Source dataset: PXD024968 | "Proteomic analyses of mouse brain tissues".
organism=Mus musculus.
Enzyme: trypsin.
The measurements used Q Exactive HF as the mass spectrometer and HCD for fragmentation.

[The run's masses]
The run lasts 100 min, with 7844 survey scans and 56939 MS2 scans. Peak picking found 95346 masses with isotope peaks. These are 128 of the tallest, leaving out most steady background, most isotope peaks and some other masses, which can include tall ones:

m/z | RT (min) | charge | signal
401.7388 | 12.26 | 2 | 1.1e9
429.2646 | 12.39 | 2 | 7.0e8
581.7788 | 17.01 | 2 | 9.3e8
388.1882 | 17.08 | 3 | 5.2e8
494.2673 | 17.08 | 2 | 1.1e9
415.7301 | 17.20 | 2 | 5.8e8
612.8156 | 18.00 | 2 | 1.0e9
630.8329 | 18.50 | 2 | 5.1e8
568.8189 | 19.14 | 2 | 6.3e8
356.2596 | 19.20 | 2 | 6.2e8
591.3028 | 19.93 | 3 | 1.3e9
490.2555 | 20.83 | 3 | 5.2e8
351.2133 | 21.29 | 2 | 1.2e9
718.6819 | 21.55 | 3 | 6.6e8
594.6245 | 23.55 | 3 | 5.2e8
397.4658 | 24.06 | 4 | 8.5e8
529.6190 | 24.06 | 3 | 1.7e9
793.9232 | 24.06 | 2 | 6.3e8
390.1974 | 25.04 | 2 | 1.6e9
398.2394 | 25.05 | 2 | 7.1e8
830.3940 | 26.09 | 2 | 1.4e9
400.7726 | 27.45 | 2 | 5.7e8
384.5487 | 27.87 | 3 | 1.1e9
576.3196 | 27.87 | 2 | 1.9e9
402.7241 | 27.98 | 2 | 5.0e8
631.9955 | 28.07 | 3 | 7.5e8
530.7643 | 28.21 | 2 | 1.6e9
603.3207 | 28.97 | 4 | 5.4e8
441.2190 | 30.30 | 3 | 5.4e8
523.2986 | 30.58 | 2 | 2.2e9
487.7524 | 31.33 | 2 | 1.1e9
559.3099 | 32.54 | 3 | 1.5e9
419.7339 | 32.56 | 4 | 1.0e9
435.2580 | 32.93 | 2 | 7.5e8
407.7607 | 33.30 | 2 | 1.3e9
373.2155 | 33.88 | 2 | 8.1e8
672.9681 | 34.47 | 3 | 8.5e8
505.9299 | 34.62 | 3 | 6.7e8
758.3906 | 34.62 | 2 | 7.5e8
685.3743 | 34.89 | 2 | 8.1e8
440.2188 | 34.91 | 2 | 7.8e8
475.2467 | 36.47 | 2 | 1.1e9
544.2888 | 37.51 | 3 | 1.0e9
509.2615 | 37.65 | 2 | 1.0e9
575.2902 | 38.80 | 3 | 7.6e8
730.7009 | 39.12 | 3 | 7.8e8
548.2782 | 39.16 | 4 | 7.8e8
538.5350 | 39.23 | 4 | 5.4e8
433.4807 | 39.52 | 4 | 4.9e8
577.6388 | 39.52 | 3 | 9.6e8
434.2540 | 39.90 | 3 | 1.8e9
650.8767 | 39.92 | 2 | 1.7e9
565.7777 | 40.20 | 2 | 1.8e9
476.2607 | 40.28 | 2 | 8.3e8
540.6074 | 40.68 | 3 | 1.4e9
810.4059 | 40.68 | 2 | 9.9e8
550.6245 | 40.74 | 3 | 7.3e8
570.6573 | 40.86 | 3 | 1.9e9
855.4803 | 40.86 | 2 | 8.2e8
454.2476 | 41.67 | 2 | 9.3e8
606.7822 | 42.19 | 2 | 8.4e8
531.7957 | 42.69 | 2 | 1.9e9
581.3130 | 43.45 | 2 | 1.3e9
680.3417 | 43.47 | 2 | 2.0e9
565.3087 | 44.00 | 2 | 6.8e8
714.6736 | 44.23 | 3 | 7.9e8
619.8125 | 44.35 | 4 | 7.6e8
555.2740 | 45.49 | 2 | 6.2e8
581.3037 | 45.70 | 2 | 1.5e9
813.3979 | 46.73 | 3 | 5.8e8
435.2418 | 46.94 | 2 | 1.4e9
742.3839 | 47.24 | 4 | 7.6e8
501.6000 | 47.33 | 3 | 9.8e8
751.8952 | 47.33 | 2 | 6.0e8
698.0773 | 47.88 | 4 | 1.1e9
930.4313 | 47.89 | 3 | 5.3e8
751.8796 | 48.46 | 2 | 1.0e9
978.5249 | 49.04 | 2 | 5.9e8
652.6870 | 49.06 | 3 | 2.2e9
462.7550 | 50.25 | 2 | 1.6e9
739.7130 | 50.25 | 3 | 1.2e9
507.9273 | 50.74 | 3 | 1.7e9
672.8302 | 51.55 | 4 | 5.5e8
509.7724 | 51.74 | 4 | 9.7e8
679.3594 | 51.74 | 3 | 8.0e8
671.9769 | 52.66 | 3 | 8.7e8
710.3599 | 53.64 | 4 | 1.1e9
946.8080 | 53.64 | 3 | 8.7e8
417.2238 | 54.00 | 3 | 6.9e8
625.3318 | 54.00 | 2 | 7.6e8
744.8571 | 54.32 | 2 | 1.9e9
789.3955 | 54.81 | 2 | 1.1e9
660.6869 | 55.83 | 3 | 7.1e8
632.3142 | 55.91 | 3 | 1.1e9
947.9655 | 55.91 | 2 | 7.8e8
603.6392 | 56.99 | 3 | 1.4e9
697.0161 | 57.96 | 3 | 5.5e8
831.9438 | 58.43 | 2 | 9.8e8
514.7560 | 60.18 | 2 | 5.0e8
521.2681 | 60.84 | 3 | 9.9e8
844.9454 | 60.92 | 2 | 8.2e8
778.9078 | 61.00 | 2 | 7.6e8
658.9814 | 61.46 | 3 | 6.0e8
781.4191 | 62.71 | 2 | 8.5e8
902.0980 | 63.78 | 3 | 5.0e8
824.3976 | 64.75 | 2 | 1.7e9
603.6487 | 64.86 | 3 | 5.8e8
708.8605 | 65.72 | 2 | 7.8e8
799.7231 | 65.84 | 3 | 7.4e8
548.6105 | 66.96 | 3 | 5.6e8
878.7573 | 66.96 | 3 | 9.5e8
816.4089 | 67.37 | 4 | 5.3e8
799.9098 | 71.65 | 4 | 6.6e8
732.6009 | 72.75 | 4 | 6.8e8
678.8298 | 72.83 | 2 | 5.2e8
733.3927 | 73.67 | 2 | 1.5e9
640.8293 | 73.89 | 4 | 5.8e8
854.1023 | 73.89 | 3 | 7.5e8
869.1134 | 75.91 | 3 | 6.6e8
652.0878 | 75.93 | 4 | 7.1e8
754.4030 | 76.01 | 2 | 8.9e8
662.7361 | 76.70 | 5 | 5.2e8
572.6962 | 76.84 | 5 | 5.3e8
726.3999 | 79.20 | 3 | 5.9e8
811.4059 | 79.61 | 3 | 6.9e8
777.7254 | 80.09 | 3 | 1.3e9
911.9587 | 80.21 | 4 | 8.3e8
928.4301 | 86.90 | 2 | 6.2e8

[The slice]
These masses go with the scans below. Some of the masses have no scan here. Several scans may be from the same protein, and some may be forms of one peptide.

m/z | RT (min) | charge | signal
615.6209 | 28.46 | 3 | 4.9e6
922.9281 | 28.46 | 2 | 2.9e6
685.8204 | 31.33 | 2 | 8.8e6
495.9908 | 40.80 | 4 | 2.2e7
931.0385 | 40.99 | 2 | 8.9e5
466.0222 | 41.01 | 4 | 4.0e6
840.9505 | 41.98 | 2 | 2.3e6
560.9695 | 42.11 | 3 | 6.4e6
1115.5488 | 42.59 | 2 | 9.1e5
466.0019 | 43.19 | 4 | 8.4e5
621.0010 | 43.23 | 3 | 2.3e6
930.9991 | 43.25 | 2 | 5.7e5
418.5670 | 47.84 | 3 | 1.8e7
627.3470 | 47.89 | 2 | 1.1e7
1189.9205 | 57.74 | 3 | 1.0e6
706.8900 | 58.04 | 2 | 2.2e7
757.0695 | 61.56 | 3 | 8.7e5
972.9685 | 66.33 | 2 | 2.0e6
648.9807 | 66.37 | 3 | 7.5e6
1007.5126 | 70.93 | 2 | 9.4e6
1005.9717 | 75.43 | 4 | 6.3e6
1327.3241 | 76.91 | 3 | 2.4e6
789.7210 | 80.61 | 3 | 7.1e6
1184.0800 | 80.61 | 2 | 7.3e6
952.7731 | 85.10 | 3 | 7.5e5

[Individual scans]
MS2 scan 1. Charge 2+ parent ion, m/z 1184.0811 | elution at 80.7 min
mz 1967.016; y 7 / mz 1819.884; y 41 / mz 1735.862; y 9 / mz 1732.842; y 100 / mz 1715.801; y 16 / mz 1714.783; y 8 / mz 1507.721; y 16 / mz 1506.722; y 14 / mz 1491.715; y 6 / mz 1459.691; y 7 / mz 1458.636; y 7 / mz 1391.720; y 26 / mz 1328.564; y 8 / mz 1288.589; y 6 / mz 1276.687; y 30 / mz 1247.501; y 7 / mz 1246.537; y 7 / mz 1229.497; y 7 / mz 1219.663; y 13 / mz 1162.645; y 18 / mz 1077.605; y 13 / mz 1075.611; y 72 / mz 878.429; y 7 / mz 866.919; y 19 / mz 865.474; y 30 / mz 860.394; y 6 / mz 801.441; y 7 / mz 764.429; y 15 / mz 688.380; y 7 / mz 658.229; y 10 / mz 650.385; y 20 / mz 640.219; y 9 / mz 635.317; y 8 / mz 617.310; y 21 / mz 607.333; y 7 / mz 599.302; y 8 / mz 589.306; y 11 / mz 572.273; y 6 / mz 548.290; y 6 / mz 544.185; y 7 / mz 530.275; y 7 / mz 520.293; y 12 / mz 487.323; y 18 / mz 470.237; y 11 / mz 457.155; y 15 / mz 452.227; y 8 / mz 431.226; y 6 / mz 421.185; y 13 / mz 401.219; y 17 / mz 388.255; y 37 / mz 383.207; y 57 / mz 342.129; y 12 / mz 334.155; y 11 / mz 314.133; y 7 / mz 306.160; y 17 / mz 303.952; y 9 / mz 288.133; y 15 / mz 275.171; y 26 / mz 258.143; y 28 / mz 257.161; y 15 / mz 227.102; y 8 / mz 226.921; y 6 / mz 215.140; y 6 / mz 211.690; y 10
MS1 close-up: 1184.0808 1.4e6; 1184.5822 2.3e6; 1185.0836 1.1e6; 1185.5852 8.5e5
Fragment assignments: 275.171: y2+ +QK, 388.255: y3+ +I, 487.323: y4+ +V, 650.385: y5+ +Y, 764.429: y6+ +N, 865.474: y7+ +T, 1075.611: y9+ +PI, 1162.645: y10+ +S, 1219.663: y11+ +G, 1276.687: y12+ +G, 1391.720: y13+ +D, 1506.722: y14+ +D, 1732.842: y16+ +PE, 866.919: y16++, 1819.884: y17+ +S, 215.140: b2+ +LT, 401.219: b3+ +W, 548.290: b4+ +F, 635.317: b5+ +S, 257.161: y2-H2O+, 258.143: y2-NH3+, 1715.801: y16-NH3+, 383.207: b3-H2O+, 530.275: b4-H2O+, 617.310: b5-H2O+, 520.293: a4+, 227.102: internal-PE, 288.133: internal-TW, 306.160: internal-WF-CO, 314.133: internal-SPE, 334.155: internal-WF, 342.129: internal-PED, 421.185: internal-WFS, 457.155: internal-PEDD, 1507.721: y14+ isotope
Top hit: LTWFSPEDDGGSPITNYVIQK
Confidence: 0.99
Protein: Titin (Ttn, A2ASS6)

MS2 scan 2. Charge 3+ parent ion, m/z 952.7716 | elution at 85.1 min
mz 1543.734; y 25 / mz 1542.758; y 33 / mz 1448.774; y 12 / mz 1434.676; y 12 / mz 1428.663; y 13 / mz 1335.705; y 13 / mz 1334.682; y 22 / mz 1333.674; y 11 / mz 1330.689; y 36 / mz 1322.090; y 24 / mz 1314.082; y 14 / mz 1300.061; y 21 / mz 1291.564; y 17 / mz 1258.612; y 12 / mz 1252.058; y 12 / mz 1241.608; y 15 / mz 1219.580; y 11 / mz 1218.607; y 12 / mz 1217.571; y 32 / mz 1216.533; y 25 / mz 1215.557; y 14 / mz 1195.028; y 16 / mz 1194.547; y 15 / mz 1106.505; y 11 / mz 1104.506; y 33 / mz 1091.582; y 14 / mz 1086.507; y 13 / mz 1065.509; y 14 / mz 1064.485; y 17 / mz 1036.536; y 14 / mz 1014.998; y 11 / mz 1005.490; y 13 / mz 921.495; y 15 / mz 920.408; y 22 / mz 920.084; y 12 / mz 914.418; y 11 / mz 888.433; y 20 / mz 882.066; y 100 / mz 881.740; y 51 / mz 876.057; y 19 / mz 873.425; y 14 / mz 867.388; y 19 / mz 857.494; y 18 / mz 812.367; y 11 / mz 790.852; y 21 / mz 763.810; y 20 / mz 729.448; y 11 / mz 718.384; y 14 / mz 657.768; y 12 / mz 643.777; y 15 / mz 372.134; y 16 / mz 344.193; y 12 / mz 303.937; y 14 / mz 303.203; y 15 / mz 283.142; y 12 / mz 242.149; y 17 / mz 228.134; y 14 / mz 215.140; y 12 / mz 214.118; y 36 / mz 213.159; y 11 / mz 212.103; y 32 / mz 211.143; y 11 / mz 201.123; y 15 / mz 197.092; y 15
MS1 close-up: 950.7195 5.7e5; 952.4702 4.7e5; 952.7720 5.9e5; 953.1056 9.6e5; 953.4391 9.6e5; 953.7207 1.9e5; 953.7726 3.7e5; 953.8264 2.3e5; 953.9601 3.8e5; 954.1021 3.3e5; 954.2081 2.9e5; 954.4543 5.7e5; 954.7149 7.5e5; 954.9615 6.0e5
Fragment assignments: 888.433: y6+, 1104.506: y8+ +SE, 790.852: y12++, 1216.533: y20++, 1322.090: y22++ +PN, 214.118: b2+ +VN, 197.092: b2-NH3+, 372.134: internal-PNC[Carbamidomethyl]
Top hit: VNPNC[Carbamidomethyl]GSTTFVVPDLISEQQYFFR with a calcium ion in place of two protons (+37.947 Da); the site is not settled
Confidence: 0.40
Other contenders: another sequence or form - 0.60
Protein: Titin (Ttn, A2ASS6), if the peptide is right

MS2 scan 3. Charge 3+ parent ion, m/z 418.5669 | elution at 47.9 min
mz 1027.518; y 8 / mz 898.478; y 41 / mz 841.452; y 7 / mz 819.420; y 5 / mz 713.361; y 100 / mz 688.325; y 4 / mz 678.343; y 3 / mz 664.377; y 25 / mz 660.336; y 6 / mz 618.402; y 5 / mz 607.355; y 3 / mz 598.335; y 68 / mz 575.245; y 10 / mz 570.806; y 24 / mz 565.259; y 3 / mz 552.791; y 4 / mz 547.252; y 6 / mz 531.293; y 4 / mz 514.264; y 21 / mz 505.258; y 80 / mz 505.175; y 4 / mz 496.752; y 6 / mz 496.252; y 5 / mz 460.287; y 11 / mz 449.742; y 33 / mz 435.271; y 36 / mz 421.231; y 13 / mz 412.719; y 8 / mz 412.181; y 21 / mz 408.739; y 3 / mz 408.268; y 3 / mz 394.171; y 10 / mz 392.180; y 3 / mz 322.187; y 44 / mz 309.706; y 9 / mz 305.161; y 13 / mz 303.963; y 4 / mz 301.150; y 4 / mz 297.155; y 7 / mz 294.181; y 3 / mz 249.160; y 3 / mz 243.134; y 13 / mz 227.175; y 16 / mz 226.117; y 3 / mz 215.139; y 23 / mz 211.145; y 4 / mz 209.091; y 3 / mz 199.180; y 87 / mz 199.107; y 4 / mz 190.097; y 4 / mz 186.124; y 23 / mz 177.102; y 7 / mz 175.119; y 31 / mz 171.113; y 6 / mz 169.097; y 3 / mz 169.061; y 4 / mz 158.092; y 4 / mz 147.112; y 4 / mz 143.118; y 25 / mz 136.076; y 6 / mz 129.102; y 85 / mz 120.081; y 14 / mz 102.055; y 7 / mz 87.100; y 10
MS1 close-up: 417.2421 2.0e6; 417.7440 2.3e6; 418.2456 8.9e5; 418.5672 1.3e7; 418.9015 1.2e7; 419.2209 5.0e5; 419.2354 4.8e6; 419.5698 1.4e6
Fragment assignments: 175.119: y1+ +R, 322.187: y2+ +F, 435.271: y3+ +I, 598.335: y4+ +Y, 713.361: y5+ +D, 841.452: y6+ +K, 421.231: y6++, 898.478: y7+ +G, 449.742: y7++, 1027.518: y8+ +E, 514.264: y8++, 570.806: y9++ +L, 227.175: b2+ +LL, 819.420: b7+, 158.092: y1-NH3+, 305.161: y2-NH3+, 412.719: y6-NH3++, 505.258: y8-H2O++, 199.180: a2+, 186.124: internal-GK, 215.139: internal-LE-CO, 243.134: internal-LE, 301.150: internal-GKD, 392.180: internal-DYI, 102.055: imm(E), 120.081: imm(F), 136.076: imm(Y)
Top hit: LLEGKDYIFR
Confidence: 0.99
Protein: Titin (Ttn, A2ASS6)

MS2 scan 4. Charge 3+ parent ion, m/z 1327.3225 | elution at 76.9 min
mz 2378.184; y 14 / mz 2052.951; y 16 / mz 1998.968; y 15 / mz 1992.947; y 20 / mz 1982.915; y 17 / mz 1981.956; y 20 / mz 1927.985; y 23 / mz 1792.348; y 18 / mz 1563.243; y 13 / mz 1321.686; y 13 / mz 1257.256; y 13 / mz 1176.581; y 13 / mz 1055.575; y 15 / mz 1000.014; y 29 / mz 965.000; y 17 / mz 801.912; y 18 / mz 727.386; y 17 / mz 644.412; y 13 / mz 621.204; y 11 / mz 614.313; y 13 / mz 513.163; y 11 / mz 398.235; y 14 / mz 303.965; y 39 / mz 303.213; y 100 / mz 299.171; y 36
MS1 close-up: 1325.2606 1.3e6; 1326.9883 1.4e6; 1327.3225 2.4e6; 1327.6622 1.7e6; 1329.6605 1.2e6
Fragment assignments: 303.213: y2+ +KR, 644.412: y5+ +IID, 801.912: y14++, 1927.985: y17+ +PLD, 1000.014: y18++ +A, 299.171: b3+ +NLA, 398.235: b4+ +V, 614.313: b6+ +TD, 1055.575: b10+
Top hit: NLAVTDIKAESC[Carbamidomethyl]YLTWDAPLDNGGSEITHYIIDKR as its M+1 isotope
Confidence: 0.90
Protein: Titin (Ttn, A2ASS6)

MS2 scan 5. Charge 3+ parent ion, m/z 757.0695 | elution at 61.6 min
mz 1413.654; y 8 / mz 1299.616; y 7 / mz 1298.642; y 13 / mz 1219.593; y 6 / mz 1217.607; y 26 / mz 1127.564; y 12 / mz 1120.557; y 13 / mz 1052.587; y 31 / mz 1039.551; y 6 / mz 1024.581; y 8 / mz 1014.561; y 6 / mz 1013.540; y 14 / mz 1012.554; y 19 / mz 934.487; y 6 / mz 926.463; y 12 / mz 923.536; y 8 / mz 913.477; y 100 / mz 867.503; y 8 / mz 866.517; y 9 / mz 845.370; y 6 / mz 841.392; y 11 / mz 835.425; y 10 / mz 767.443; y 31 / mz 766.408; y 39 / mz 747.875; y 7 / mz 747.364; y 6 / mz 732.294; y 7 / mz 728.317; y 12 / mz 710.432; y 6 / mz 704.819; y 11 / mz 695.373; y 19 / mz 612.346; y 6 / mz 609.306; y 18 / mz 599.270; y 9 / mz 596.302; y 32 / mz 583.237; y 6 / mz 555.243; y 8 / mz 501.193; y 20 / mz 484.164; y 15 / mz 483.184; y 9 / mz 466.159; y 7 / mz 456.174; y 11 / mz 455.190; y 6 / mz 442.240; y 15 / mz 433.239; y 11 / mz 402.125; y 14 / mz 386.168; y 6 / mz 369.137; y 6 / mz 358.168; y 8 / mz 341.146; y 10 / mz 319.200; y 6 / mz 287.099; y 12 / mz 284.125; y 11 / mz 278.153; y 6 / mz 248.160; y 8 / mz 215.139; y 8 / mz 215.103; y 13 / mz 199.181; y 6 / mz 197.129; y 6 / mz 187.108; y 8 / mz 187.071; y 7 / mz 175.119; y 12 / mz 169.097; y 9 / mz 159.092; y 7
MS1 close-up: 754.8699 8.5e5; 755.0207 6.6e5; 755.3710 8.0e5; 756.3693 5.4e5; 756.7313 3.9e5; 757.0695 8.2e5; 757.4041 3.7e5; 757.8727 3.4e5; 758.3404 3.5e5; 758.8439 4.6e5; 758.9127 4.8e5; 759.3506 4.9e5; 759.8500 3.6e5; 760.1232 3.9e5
Fragment assignments: 278.153: y2+ +MK, 835.425: y7+, 934.487: y8+ +V, 1120.557: y10+ +GE, 1217.607: y11+ +P, 609.306: y11++, 710.432: b7+, 767.443: b8+ +G, 866.517: b9+ +V, 923.536: b10+ +G, 1052.587: b11+ +E, 1024.581: a11+, 284.125: internal-GEP, 341.146: internal-GEPG, 599.270: internal-PGEVTD
Top hit: VRAVNVAGVGEPGEVTDVIEMK
Confidence: 0.90
Protein: Titin (Ttn, A2ASS6)
Likely interfering peptide: VDGNDVFAVYNATK (2+), giving 215.103: b2+, 248.160: y2+, 386.168: b4+, 433.239: y4+, 501.193: b5+, 596.302: y5+, 695.373: y6+, 766.408: y7+, 913.477: y8+, 1127.564: y10+, 1298.642: y12+, 1413.654: y13+

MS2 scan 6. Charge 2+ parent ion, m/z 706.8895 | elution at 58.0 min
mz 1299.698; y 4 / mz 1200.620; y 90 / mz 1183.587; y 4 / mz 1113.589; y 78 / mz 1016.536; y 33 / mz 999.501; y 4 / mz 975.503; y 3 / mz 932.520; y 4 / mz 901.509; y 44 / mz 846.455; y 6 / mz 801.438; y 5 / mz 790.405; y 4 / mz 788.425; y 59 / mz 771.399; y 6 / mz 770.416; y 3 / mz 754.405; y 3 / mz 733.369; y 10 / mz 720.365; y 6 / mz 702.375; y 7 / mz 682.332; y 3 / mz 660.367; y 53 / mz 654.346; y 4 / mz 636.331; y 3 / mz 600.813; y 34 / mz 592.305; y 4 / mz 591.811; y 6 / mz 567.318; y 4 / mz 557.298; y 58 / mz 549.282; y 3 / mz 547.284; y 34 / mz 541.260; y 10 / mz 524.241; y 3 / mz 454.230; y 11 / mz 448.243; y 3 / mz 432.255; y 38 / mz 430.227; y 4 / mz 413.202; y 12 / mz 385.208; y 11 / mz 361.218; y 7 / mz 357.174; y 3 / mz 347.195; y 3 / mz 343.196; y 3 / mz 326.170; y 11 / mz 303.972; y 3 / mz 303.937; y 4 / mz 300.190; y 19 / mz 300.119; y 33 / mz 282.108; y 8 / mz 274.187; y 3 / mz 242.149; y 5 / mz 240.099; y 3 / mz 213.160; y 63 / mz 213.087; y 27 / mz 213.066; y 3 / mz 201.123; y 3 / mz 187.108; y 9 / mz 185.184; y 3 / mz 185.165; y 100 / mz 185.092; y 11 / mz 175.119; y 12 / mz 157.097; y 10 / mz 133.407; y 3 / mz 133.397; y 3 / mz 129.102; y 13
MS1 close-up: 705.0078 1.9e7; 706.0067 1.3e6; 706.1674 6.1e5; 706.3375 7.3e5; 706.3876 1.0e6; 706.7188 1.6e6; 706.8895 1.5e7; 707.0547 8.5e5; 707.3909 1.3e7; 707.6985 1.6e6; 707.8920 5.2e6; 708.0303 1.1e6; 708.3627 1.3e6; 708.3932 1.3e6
Fragment assignments: 175.119: y1+ +R, 274.187: y2+ +V, 361.218: y3+ +S, 432.255: y4+ +A, 547.284: y5+ +D, 660.367: y6+ +L, 788.425: y7+ +Q, 901.509: y8+ +L, 1016.536: y9+ +D, 1113.589: y10+ +P, 557.298: y10++, 1200.620: y11+ +S, 600.813: y11++, 1299.698: y12+ +V, 213.160: b2+ +IV, 300.190: b3+ +S, 770.416: y7-H2O+, 771.399: y7-NH3+, 999.501: y9-NH3+, 1183.587: y11-NH3+, 591.811: y11-H2O++, 592.305: y11-NH3++, 185.165: a2+, 157.097: internal-SP-CO, 185.092: internal-SP, 187.108: internal-VS, 213.087: internal-PD, 242.149: internal-LQ, 282.108: internal-SPD-H2O, 300.119: internal-SPD, 326.170: internal-PDL, 357.174: internal-DLQ, 413.202: internal-SPDL, 454.230: internal-PDLQ
Top hit: IVSPDLQLDASVR
Confidence: 0.99
Protein: Titin (Ttn, A2ASS6)

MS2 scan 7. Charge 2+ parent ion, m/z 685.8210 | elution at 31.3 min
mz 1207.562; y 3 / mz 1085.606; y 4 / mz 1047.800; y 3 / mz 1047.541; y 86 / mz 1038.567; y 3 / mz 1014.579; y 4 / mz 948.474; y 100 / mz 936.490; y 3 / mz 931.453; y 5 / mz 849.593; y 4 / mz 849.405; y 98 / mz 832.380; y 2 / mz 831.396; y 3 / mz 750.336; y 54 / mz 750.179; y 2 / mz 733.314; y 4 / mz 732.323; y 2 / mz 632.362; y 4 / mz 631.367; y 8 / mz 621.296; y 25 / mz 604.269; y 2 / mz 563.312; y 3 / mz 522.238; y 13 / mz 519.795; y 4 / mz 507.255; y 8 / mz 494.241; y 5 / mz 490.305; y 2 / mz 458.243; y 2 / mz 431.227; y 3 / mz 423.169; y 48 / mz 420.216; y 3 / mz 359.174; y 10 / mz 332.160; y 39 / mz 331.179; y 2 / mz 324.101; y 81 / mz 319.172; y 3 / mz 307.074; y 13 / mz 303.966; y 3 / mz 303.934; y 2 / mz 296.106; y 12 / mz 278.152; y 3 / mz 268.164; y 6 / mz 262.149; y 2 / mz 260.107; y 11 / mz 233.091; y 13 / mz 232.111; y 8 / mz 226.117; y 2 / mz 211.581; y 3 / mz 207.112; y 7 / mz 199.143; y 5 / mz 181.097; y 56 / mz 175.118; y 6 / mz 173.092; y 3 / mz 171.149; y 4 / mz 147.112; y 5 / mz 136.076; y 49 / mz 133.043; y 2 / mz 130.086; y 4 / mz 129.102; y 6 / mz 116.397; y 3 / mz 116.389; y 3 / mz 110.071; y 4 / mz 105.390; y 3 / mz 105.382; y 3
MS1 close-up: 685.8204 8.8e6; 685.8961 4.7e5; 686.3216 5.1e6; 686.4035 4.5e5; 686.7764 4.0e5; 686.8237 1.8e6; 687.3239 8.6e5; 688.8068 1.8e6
Fragment assignments: 175.118: y1+ +R, 262.149: y2+ +S, 319.172: y3+ +G, 420.216: y4+ +T, 507.255: y5+ +S, 849.405: y8+ +VEN, 948.474: y9+ +V, 1047.541: y10+ +V, 1207.562: y11+ +C[Carbamidomethyl], 324.101: b2+ +YC[Carbamidomethyl], 423.169: b3+ +V, 522.238: b4+ +V, 604.269: y6-NH3+, 732.323: y7-H2O+, 733.314: y7-NH3+, 831.396: y8-H2O+, 832.380: y8-NH3+, 931.453: y9-NH3+, 296.106: a2+, 494.241: a4+, 171.149: internal-VV-CO, 199.143: internal-VV, 232.111: internal-C[Carbamidomethyl]V-CO, 260.107: internal-C[Carbamidomethyl]V, 359.174: internal-C[Carbamidomethyl]VV, 458.243: internal-C[Carbamidomethyl]VVV, 133.043: imm(C(cam)), 136.076: imm(Y)
Top hit: YC[Carbamidomethyl]VVVENSTGSR
Confidence: 0.99
Protein: Titin (Ttn, A2ASS6)

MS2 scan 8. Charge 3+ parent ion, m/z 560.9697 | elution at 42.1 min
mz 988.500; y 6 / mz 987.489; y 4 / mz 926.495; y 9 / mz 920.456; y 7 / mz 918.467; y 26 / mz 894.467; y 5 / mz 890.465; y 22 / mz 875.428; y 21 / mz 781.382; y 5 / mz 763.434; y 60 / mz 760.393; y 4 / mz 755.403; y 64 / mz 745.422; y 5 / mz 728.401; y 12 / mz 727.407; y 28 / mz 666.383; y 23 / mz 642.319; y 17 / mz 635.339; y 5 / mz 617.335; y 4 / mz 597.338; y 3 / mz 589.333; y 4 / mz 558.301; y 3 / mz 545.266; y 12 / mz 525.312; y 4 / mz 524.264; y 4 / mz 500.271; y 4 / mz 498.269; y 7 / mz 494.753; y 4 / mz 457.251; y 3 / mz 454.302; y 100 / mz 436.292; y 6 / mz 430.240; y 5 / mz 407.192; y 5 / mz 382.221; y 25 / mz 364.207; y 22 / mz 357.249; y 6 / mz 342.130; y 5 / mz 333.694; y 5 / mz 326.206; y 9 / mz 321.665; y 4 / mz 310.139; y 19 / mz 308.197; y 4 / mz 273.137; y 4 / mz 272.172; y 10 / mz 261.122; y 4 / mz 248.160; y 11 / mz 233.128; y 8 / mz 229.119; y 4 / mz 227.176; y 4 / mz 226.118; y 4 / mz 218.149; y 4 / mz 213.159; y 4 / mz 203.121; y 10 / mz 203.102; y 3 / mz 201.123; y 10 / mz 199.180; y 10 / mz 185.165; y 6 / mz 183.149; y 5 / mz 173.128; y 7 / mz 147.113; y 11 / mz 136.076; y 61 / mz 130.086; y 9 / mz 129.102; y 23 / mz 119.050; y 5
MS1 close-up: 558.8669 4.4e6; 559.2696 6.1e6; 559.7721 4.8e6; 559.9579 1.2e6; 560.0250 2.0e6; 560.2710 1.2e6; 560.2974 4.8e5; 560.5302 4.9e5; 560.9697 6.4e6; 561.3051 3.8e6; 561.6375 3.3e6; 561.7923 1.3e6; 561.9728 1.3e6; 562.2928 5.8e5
Fragment assignments: 147.113: y1+ +K, 357.249: y3+ +PI, 454.302: y4+ +P, 666.383: y6+ +PD, 333.694: y6++, 763.434: y7+ +P, 382.221: y7++, 926.495: y8+ +Y, 203.102: b2+ +TT, 430.240: b4+ +AR, 545.266: b5+ +D, 273.137: b5++, 642.319: b6+ +P, 321.665: b6++, 755.403: b7+ +I, 918.467: b8+ +Y, 129.102: y1-H2O+, 130.086: y1-NH3+, 436.292: y4-H2O+, 745.422: y7-H2O+, 617.335: y11-H2O++, 727.407: a7+, 233.128: internal-YP-CO, 261.122: internal-YP, 308.197: internal-PPI, 310.139: internal-PPD, 407.192: internal-PPDP, 136.076: imm(Y)
Top hit: TTARDPIYPPDPPIK
Confidence: 0.99
Protein: Titin (Ttn, A2ASS6)
Likely interfering peptide: DLLFRDDTK (2+), giving 229.119: b2+, 248.160: y2+, 760.393: b6+, 781.382: y6+, 875.428: b7+, 894.467: y7+

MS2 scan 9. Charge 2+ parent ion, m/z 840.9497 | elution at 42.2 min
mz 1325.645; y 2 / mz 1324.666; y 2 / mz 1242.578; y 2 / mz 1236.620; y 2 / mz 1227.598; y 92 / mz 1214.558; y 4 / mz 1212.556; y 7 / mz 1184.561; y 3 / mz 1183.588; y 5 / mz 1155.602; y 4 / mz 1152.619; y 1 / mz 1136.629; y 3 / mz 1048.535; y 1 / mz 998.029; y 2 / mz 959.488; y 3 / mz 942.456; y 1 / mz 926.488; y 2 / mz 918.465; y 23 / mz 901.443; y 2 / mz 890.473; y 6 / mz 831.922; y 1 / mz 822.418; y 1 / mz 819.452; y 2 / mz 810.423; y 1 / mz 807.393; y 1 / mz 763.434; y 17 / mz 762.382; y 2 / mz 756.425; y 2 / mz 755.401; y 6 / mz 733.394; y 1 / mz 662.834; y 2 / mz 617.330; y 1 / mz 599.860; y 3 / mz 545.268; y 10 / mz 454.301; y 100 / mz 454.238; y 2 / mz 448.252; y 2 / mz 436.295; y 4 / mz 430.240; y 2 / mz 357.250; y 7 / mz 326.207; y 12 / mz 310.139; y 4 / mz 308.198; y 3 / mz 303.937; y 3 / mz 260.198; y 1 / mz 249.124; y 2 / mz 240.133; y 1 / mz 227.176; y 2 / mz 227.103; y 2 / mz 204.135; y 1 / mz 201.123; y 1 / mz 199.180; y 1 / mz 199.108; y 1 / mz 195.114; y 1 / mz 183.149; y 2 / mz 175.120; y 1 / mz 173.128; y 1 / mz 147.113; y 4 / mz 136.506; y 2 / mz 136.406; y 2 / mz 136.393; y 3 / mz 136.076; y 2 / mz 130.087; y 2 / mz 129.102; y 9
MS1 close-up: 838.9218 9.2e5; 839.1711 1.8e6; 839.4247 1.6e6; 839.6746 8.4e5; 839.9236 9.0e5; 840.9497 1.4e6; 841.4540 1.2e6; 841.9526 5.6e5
The same neutral mass as scan 8, at another charge and at about the same time. Shared peaks include that scan's b5+, b7+, b8+, y1+, y3+, y4+, y7+ and y8+.
Fragment assignments: 147.113: y1+ +K, 260.198: y2+ +I, 357.250: y3+ +P, 454.301: y4+ +P, 763.434: y7+ +PPD, 926.488: y8+ +Y, 1136.629: y10+ +PI, 430.240: b4+, 545.268: b5+ +D, 755.401: b7+ +PI, 918.465: b8+ +Y, 1227.598: b11+ +PPD, 1324.666: b12+ +P, 662.834: b12++, 129.102: y1-H2O+, 130.087: y1-NH3+, 436.295: y4-H2O+, 617.330: y11-H2O++, 901.443: b8-NH3+, 890.473: a8+, 195.114: internal-PP, 308.198: internal-PPI, 310.139: internal-PPD, 136.076: imm(Y)
Top hit: TTARDPIYPPDPPIK
Confidence: 0.99
Protein: Titin (Ttn, A2ASS6)

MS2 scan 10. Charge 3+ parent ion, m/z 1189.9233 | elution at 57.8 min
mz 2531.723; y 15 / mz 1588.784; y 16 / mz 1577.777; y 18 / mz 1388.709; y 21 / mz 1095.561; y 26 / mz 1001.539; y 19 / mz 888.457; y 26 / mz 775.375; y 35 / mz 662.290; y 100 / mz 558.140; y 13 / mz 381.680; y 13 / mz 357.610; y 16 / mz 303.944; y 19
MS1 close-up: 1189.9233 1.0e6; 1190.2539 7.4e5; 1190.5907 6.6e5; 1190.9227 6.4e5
Fragment assignments: 662.290: y5+, 775.375: y6+ +I, 888.457: y7+ +I, 1001.539: y8+ +I, 1388.709: y12+, 1588.784: y14+ +AE, 1095.561: b10+
Top hit: KAMKDGVHDIPEDAQLETAENSSVIIIPEC[Carbamidomethyl]TR as its M+1 isotope
Confidence: 0.60
Other contenders: another sequence or form - 0.40
Protein: Titin (Ttn, A2ASS6), if the peptide is right

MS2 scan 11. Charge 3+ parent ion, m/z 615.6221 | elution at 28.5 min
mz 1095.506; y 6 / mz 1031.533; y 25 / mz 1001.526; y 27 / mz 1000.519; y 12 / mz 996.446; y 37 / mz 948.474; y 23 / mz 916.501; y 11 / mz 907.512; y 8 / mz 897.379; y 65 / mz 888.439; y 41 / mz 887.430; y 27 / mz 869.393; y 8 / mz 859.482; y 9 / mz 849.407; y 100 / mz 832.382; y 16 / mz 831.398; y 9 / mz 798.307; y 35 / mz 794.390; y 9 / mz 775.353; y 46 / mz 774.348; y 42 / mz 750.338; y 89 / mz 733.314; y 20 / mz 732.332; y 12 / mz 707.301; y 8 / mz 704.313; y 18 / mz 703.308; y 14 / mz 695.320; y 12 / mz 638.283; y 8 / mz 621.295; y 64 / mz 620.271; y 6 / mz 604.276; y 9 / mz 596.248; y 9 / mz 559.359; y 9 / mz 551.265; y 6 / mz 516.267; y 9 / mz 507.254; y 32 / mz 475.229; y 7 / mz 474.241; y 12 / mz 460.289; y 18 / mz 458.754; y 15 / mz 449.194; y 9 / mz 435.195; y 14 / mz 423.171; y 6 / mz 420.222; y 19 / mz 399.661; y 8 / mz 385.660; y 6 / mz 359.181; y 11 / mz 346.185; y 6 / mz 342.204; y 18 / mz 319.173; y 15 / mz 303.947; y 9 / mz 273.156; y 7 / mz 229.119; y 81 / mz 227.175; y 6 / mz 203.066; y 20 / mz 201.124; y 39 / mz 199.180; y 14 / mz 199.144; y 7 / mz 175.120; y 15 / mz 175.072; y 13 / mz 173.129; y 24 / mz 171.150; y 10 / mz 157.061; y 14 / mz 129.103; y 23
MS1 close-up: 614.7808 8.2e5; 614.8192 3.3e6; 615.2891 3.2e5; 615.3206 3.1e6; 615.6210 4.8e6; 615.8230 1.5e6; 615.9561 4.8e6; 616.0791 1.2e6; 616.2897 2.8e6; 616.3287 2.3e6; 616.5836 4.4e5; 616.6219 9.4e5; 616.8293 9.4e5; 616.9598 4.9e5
Against scan 7, the neutral mass is about 474.22 Da heavier. The peaks in common include that scan's y1+, y3+, y4+, y5+, y8+ and y9+. Moved by the same mass: that scan's b2+ to 798.307 (b7+ here), b3+ to 897.379 (b8+ here), b4+ to 996.446 (b9+ here).
Fragment assignments: 175.120: y1+ +R, 319.173: y3+ +GS, 420.222: y4+ +T, 507.254: y5+ +S, 621.295: y6+ +N, 750.338: y7+ +E, 849.407: y8+ +V, 948.474: y9+ +V, 203.066: b2+ +SD, 638.283: b6+, 798.307: b7+ +C[Carbamidomethyl], 399.661: b7++, 897.379: b8+ +V, 449.194: b8++, 996.446: b9+ +V, 1095.506: b10+ +V, 604.276: y6-NH3+, 732.332: y7-H2O+, 733.314: y7-NH3+, 831.398: y8-H2O+, 832.382: y8-NH3+, 620.271: b6-H2O+, 704.313: b13-H2O++, 175.072: a2+, 171.150: internal-VV-CO, 199.144: internal-VV, 273.156: internal-SGK, 423.171: internal-YC[Carbamidomethyl]V, 551.265: internal-KYC[Carbamidomethyl]V
Top hit: SDSGKYC[Carbamidomethyl]VVVENSTGSR
Confidence: 0.99
Protein: Titin (Ttn, A2ASS6)
Likely interfering peptide: VEIIANDQGNR (2+), giving 229.119: b2+, 342.204: b3+, 346.185: y3+, 474.241: y4+, 703.308: y6+, 774.348: y7+, 887.430: y8+, 1000.519: y9+

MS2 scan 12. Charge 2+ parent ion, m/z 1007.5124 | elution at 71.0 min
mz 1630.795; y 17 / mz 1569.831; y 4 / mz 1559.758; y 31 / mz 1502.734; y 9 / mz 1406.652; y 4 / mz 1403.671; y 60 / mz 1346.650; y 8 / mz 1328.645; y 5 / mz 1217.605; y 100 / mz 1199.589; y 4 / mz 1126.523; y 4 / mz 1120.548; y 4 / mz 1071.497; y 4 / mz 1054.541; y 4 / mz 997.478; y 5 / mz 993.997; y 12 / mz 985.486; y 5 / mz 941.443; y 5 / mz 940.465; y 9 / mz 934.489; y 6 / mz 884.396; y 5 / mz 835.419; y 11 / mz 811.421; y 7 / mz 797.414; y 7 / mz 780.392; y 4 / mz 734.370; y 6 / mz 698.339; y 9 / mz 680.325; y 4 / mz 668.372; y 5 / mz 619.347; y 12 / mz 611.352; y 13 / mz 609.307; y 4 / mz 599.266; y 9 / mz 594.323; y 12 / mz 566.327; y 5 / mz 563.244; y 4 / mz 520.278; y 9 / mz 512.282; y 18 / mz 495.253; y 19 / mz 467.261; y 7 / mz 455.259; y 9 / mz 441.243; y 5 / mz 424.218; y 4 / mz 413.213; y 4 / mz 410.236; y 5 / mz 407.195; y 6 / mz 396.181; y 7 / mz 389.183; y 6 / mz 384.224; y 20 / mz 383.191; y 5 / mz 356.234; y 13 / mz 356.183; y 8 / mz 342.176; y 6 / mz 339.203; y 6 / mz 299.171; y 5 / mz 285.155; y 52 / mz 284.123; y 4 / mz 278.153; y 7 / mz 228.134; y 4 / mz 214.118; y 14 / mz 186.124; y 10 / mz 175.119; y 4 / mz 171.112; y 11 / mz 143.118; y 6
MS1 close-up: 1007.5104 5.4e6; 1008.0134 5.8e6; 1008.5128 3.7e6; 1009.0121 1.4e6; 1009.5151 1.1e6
Compared with scan 5, the neutral mass is about 255.18 Da lighter. Recurring here: that scan's y2+, y7+, y8+, y10+, y11+ and y11++. Moved by the same mass: scan 5's b7+ to 455.259 (b5+ here), b9+ to 611.352 (b7+ here), b10+ to 668.372 (b8+ here), b11+ to 797.414 (b9+ here).
Fragment assignments: 278.153: y2+ +MK, 407.195: y3+ +E, 520.278: y4+ +I, 619.347: y5+ +V, 734.370: y6+ +D, 835.419: y7+ +T, 934.489: y8+ +V, 1120.548: y10+ +GE, 1217.605: y11+ +P, 609.307: y11++, 1346.650: y12+ +E, 1403.671: y13+ +G, 1502.734: y14+ +V, 1559.758: y15+ +G, 1630.795: y16+ +A, 171.112: b2+ +AV, 285.155: b3+ +N, 384.224: b4+ +V, 455.259: b5+ +A, 512.282: b6+ +G, 611.352: b7+ +V, 668.372: b8+ +G, 797.414: b9+ +E, 389.183: y3-H2O+, 1199.589: y11-H2O+, 1328.645: y12-H2O+, 495.253: b6-NH3+, 594.323: b7-NH3+, 143.118: a2+, 186.124: internal-VN-CO, 214.118: internal-VN, 228.134: internal-VAG, 284.123: internal-GEP, 342.176: internal-NVAG, 383.191: internal-VGEP, 599.266: internal-PGEVTD
Top hit: AVNVAGVGEPGEVTDVIEMK
Confidence: 0.99
Protein: Titin (Ttn, A2ASS6)

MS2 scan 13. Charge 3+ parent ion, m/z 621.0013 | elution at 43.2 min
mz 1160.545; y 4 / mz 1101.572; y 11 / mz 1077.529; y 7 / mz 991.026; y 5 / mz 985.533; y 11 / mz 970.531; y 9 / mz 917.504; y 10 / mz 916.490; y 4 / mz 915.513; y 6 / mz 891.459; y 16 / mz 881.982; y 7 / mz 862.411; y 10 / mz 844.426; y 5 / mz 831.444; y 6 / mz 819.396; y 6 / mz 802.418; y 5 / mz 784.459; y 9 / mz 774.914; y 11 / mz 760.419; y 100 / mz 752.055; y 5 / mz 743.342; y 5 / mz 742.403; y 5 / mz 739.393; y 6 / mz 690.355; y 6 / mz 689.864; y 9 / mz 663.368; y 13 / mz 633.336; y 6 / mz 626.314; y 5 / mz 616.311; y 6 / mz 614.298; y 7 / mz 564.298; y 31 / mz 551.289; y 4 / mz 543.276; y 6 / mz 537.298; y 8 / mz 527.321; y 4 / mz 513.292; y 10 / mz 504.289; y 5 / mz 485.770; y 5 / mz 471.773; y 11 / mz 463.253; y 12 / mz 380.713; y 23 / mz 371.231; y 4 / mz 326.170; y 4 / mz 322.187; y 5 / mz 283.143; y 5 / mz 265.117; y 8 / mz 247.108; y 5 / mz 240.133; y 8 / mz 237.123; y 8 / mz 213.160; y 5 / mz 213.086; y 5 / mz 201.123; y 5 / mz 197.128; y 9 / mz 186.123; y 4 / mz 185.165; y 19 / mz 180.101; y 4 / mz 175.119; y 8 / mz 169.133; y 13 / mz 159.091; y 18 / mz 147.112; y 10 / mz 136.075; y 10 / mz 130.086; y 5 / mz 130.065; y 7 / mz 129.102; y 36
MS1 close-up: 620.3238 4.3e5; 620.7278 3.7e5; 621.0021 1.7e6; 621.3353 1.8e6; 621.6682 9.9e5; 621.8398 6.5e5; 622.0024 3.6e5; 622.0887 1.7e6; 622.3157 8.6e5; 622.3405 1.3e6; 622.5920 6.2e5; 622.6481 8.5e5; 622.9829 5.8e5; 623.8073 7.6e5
Fragment assignments: 147.112: y1+ +K, 463.253: y5+, 564.298: y6+ +T, 663.368: y7+ +V, 760.419: y8+ +P, 380.713: y8++, 891.459: y9+ +M, 1077.529: y10+ +W, 802.418: y15++, 371.231: b3+ +KEL, 784.459: b7+, 970.531: b8+ +W, 485.770: b8++, 1101.572: b9+ +M, 551.289: b9++, 129.102: y1-H2O+, 130.086: y1-NH3+, 201.123: y2-NH3+, 180.101: y4-NH3++, 742.403: y8-H2O+, 240.133: b2-H2O+, 169.133: internal-PV-CO, 186.123: internal-GK, 197.128: internal-PV, 543.276: internal-PVTSAS, 159.091: imm(W)
Top hit: KELGKDIWMPVTSASAK
Confidence: 0.99
Protein: Titin (Ttn, A2ASS6)

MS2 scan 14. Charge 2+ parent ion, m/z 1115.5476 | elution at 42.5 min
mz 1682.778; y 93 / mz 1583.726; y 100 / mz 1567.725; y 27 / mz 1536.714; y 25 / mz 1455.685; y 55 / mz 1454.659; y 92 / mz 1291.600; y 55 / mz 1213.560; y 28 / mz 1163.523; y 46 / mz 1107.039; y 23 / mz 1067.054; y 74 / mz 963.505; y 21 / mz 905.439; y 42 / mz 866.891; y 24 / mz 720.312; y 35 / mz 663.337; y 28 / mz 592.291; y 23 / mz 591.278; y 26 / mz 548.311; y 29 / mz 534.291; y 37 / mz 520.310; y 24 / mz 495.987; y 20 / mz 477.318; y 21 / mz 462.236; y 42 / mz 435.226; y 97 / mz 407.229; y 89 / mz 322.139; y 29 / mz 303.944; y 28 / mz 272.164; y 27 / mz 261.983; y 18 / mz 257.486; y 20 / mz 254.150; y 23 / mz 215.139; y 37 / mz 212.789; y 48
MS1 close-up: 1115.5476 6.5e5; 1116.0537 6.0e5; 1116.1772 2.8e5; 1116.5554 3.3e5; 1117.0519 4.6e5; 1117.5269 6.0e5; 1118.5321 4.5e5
Fragment assignments: 462.236: y3+ +WEK, 591.278: y4+ +E, 720.312: y5+ +E, 905.439: y7+ +GK, 1163.523: y9+ +EE, 1291.600: y10+ +K, 1454.659: y11+ +Y, 1583.726: y12+ +E, 1682.778: y13+ +V, 215.139: b2+ +IT, 272.164: b3+ +G, 435.226: b4+ +Y, 548.311: b5+ +I, 534.291: b9++, 663.337: b11++ +EE, 254.150: b3-H2O+, 407.229: a4+, 520.310: a5+, 1107.039: precursor-NH3++, 322.139: internal-TGY
Top hit: ITGYIVEYKEEGKEEWEK
Confidence: 0.99
Protein: Titin (Ttn, A2ASS6)

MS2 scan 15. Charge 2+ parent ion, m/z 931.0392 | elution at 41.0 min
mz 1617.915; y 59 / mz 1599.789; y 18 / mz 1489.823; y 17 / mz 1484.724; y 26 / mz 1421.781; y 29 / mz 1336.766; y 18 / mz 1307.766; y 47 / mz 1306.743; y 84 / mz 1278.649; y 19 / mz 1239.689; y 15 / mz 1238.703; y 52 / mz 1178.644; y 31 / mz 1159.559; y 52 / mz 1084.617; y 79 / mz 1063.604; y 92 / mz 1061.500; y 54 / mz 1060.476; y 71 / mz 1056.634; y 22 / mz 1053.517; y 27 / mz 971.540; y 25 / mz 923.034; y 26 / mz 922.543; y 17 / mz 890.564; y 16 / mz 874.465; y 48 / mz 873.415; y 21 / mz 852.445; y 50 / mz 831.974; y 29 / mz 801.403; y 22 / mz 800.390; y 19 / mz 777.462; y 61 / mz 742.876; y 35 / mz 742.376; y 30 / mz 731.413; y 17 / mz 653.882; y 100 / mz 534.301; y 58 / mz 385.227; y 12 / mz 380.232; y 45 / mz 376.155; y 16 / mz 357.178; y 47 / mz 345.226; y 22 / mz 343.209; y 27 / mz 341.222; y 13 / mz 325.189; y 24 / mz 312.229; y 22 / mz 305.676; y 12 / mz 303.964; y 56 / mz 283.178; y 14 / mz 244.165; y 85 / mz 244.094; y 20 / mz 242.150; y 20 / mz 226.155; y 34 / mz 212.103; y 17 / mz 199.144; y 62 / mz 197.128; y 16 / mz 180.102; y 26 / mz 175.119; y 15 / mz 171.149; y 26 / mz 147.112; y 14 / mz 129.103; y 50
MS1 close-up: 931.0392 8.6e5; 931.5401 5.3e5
Fragment assignments: 147.112: y1+ +K, 244.165: y2+ +P, 777.462: y8+, 890.564: y9+ +L, 1306.743: y12+ +PYR, 653.882: y12++, 1421.781: y13+ +D, 831.974: y15++ +IQ, 199.144: b2+ +VV, 312.229: b3+ +I, 971.540: b8+, 1084.617: b9+ +L, 1238.703: b11+ +PG, 1489.823: b14+ +PPG, 1617.915: b15+ +K, 129.103: y1-H2O+, 226.155: y2-H2O+, 534.301: b9-NH3++, 171.149: a2+, 922.543: precursor-NH3++, 242.150: internal-IQ, 244.094: internal-QD, 283.178: internal-PGK, 341.222: internal-VIQ, 357.178: internal-IQD, 380.232: internal-PPGK
Top hit: VVIQDPYRLPGPPGKPK
Confidence: 0.99
Protein: Titin (Ttn, A2ASS6)

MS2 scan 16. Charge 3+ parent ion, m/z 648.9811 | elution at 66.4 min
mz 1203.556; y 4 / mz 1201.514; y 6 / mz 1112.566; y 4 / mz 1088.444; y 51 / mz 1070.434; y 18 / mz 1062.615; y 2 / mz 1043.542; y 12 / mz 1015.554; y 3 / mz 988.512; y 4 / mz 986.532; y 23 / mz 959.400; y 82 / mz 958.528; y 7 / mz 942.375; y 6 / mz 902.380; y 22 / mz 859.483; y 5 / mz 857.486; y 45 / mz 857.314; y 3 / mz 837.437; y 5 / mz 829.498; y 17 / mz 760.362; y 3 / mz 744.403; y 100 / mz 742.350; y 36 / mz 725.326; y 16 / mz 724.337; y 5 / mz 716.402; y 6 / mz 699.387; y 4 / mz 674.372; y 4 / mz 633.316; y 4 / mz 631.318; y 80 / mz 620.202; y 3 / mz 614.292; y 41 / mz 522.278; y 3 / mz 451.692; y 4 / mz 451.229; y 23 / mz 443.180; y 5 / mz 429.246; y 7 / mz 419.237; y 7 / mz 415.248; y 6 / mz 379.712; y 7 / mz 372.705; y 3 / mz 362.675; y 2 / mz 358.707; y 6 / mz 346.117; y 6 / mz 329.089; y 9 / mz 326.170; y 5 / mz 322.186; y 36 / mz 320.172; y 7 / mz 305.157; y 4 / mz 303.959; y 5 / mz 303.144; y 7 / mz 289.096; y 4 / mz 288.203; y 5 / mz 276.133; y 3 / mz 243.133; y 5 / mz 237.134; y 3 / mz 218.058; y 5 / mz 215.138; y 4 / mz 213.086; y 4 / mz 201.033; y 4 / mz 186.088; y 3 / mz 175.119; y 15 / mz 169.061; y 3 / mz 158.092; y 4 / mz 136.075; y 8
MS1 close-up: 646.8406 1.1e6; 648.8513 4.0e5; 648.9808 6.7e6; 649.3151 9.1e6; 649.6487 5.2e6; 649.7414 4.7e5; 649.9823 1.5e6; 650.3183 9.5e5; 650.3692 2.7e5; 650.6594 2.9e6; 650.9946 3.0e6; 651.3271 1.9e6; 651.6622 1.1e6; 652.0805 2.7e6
Fragment assignments: 175.119: y1+ +R, 322.186: y2+ +F, 451.229: y3+ +E, 614.292: y4+ +Y, 742.350: y5+ +Q, 902.380: y6+ +C[Carbamidomethyl], 451.692: y6++, 959.400: y7+ +G, 1088.444: y8+ +E, 320.172: b2+ +YR, 419.237: b3+ +V, 631.318: b5+ +PD, 744.403: b6+ +L, 372.705: b6++, 857.486: b7+ +L, 429.246: b7++, 986.532: b8+ +E, 1043.542: b9+ +G, 522.278: b9++, 158.092: y1-NH3+, 305.157: y2-NH3+, 724.337: y5-H2O+, 725.326: y5-NH3+, 362.675: y5-H2O++, 443.180: y6-NH3++, 942.375: y7-NH3+, 1070.434: y8-H2O+, 303.144: b2-NH3+, 958.528: a8+, 1015.554: a9+, 213.086: internal-PD, 215.138: internal-LE-CO, 218.058: internal-GC[Carbamidomethyl], 243.133: internal-LE, 289.096: internal-C[Carbamidomethyl]Q, 326.170: internal-PDL, 346.117: internal-GC[Carbamidomethyl]Q, 136.075: imm(Y)
Top hit: YRVPDLLEGC[Carbamidomethyl]QYEFR
Confidence: 0.99
Protein: Titin (Ttn, A2ASS6)

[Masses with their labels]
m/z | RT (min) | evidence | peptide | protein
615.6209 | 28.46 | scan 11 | SDSGKYC[Carbamidomethyl]VVVENSTGSR | Ttn
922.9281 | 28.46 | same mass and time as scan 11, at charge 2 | SDSGKYC[Carbamidomethyl]VVVENSTGSR | Ttn
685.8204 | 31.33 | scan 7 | YC[Carbamidomethyl]VVVENSTGSR | Ttn
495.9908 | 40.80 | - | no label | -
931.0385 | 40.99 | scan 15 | VVIQDPYRLPGPPGKPK | Ttn
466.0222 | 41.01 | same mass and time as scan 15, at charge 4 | VVIQDPYRLPGPPGKPK | Ttn
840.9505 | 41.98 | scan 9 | TTARDPIYPPDPPIK | Ttn
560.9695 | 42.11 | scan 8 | TTARDPIYPPDPPIK | Ttn
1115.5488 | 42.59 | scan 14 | ITGYIVEYKEEGKEEWEK | Ttn
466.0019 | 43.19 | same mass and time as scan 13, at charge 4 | KELGKDIWMPVTSASAK | Ttn
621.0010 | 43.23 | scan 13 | KELGKDIWMPVTSASAK | Ttn
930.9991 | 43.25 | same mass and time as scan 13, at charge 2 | KELGKDIWMPVTSASAK | Ttn
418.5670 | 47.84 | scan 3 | LLEGKDYIFR | Ttn
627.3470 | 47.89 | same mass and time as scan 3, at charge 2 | LLEGKDYIFR | Ttn
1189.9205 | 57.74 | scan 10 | KAMKDGVHDIPEDAQLETAENSSVIIIPEC[Carbamidomethyl]TR as its M+1 isotope (uncertain) | Ttn, if the peptide is right
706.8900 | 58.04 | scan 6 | IVSPDLQLDASVR | Ttn
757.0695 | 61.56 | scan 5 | VRAVNVAGVGEPGEVTDVIEMK | Ttn
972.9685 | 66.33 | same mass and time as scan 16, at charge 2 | YRVPDLLEGC[Carbamidomethyl]QYEFR | Ttn
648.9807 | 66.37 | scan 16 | YRVPDLLEGC[Carbamidomethyl]QYEFR | Ttn
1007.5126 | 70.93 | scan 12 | AVNVAGVGEPGEVTDVIEMK | Ttn
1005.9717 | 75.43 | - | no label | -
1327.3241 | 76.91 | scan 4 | NLAVTDIKAESC[Carbamidomethyl]YLTWDAPLDNGGSEITHYIIDKR as its M+1 isotope | Ttn
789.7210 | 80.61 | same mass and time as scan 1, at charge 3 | LTWFSPEDDGGSPITNYVIQK | Ttn
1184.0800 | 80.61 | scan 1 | LTWFSPEDDGGSPITNYVIQK | Ttn
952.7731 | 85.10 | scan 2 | VNPNC[Carbamidomethyl]GSTTFVVPDLISEQQYFFR with a calcium ion in place of two protons (+37.947 Da); the site is not settled (only a guess) | Ttn, if the peptide is right

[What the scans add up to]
- Scans 1, 3, 4, 5, 6, 7, 8, 9, 11, 12, 13, 14, 15 and 16: 13 peptides of Titin (Ttn, A2ASS6). These scans cover residues 17292-17326, 17379-17395, 17792-17806, 18241-18258, 18284-18305, 18308-18320, 18424-18444, 18673-18689, 18741-18757, 18765-18774 and 18860-18874 of its 35213 residues. Scans 2 and 10 may belong here too.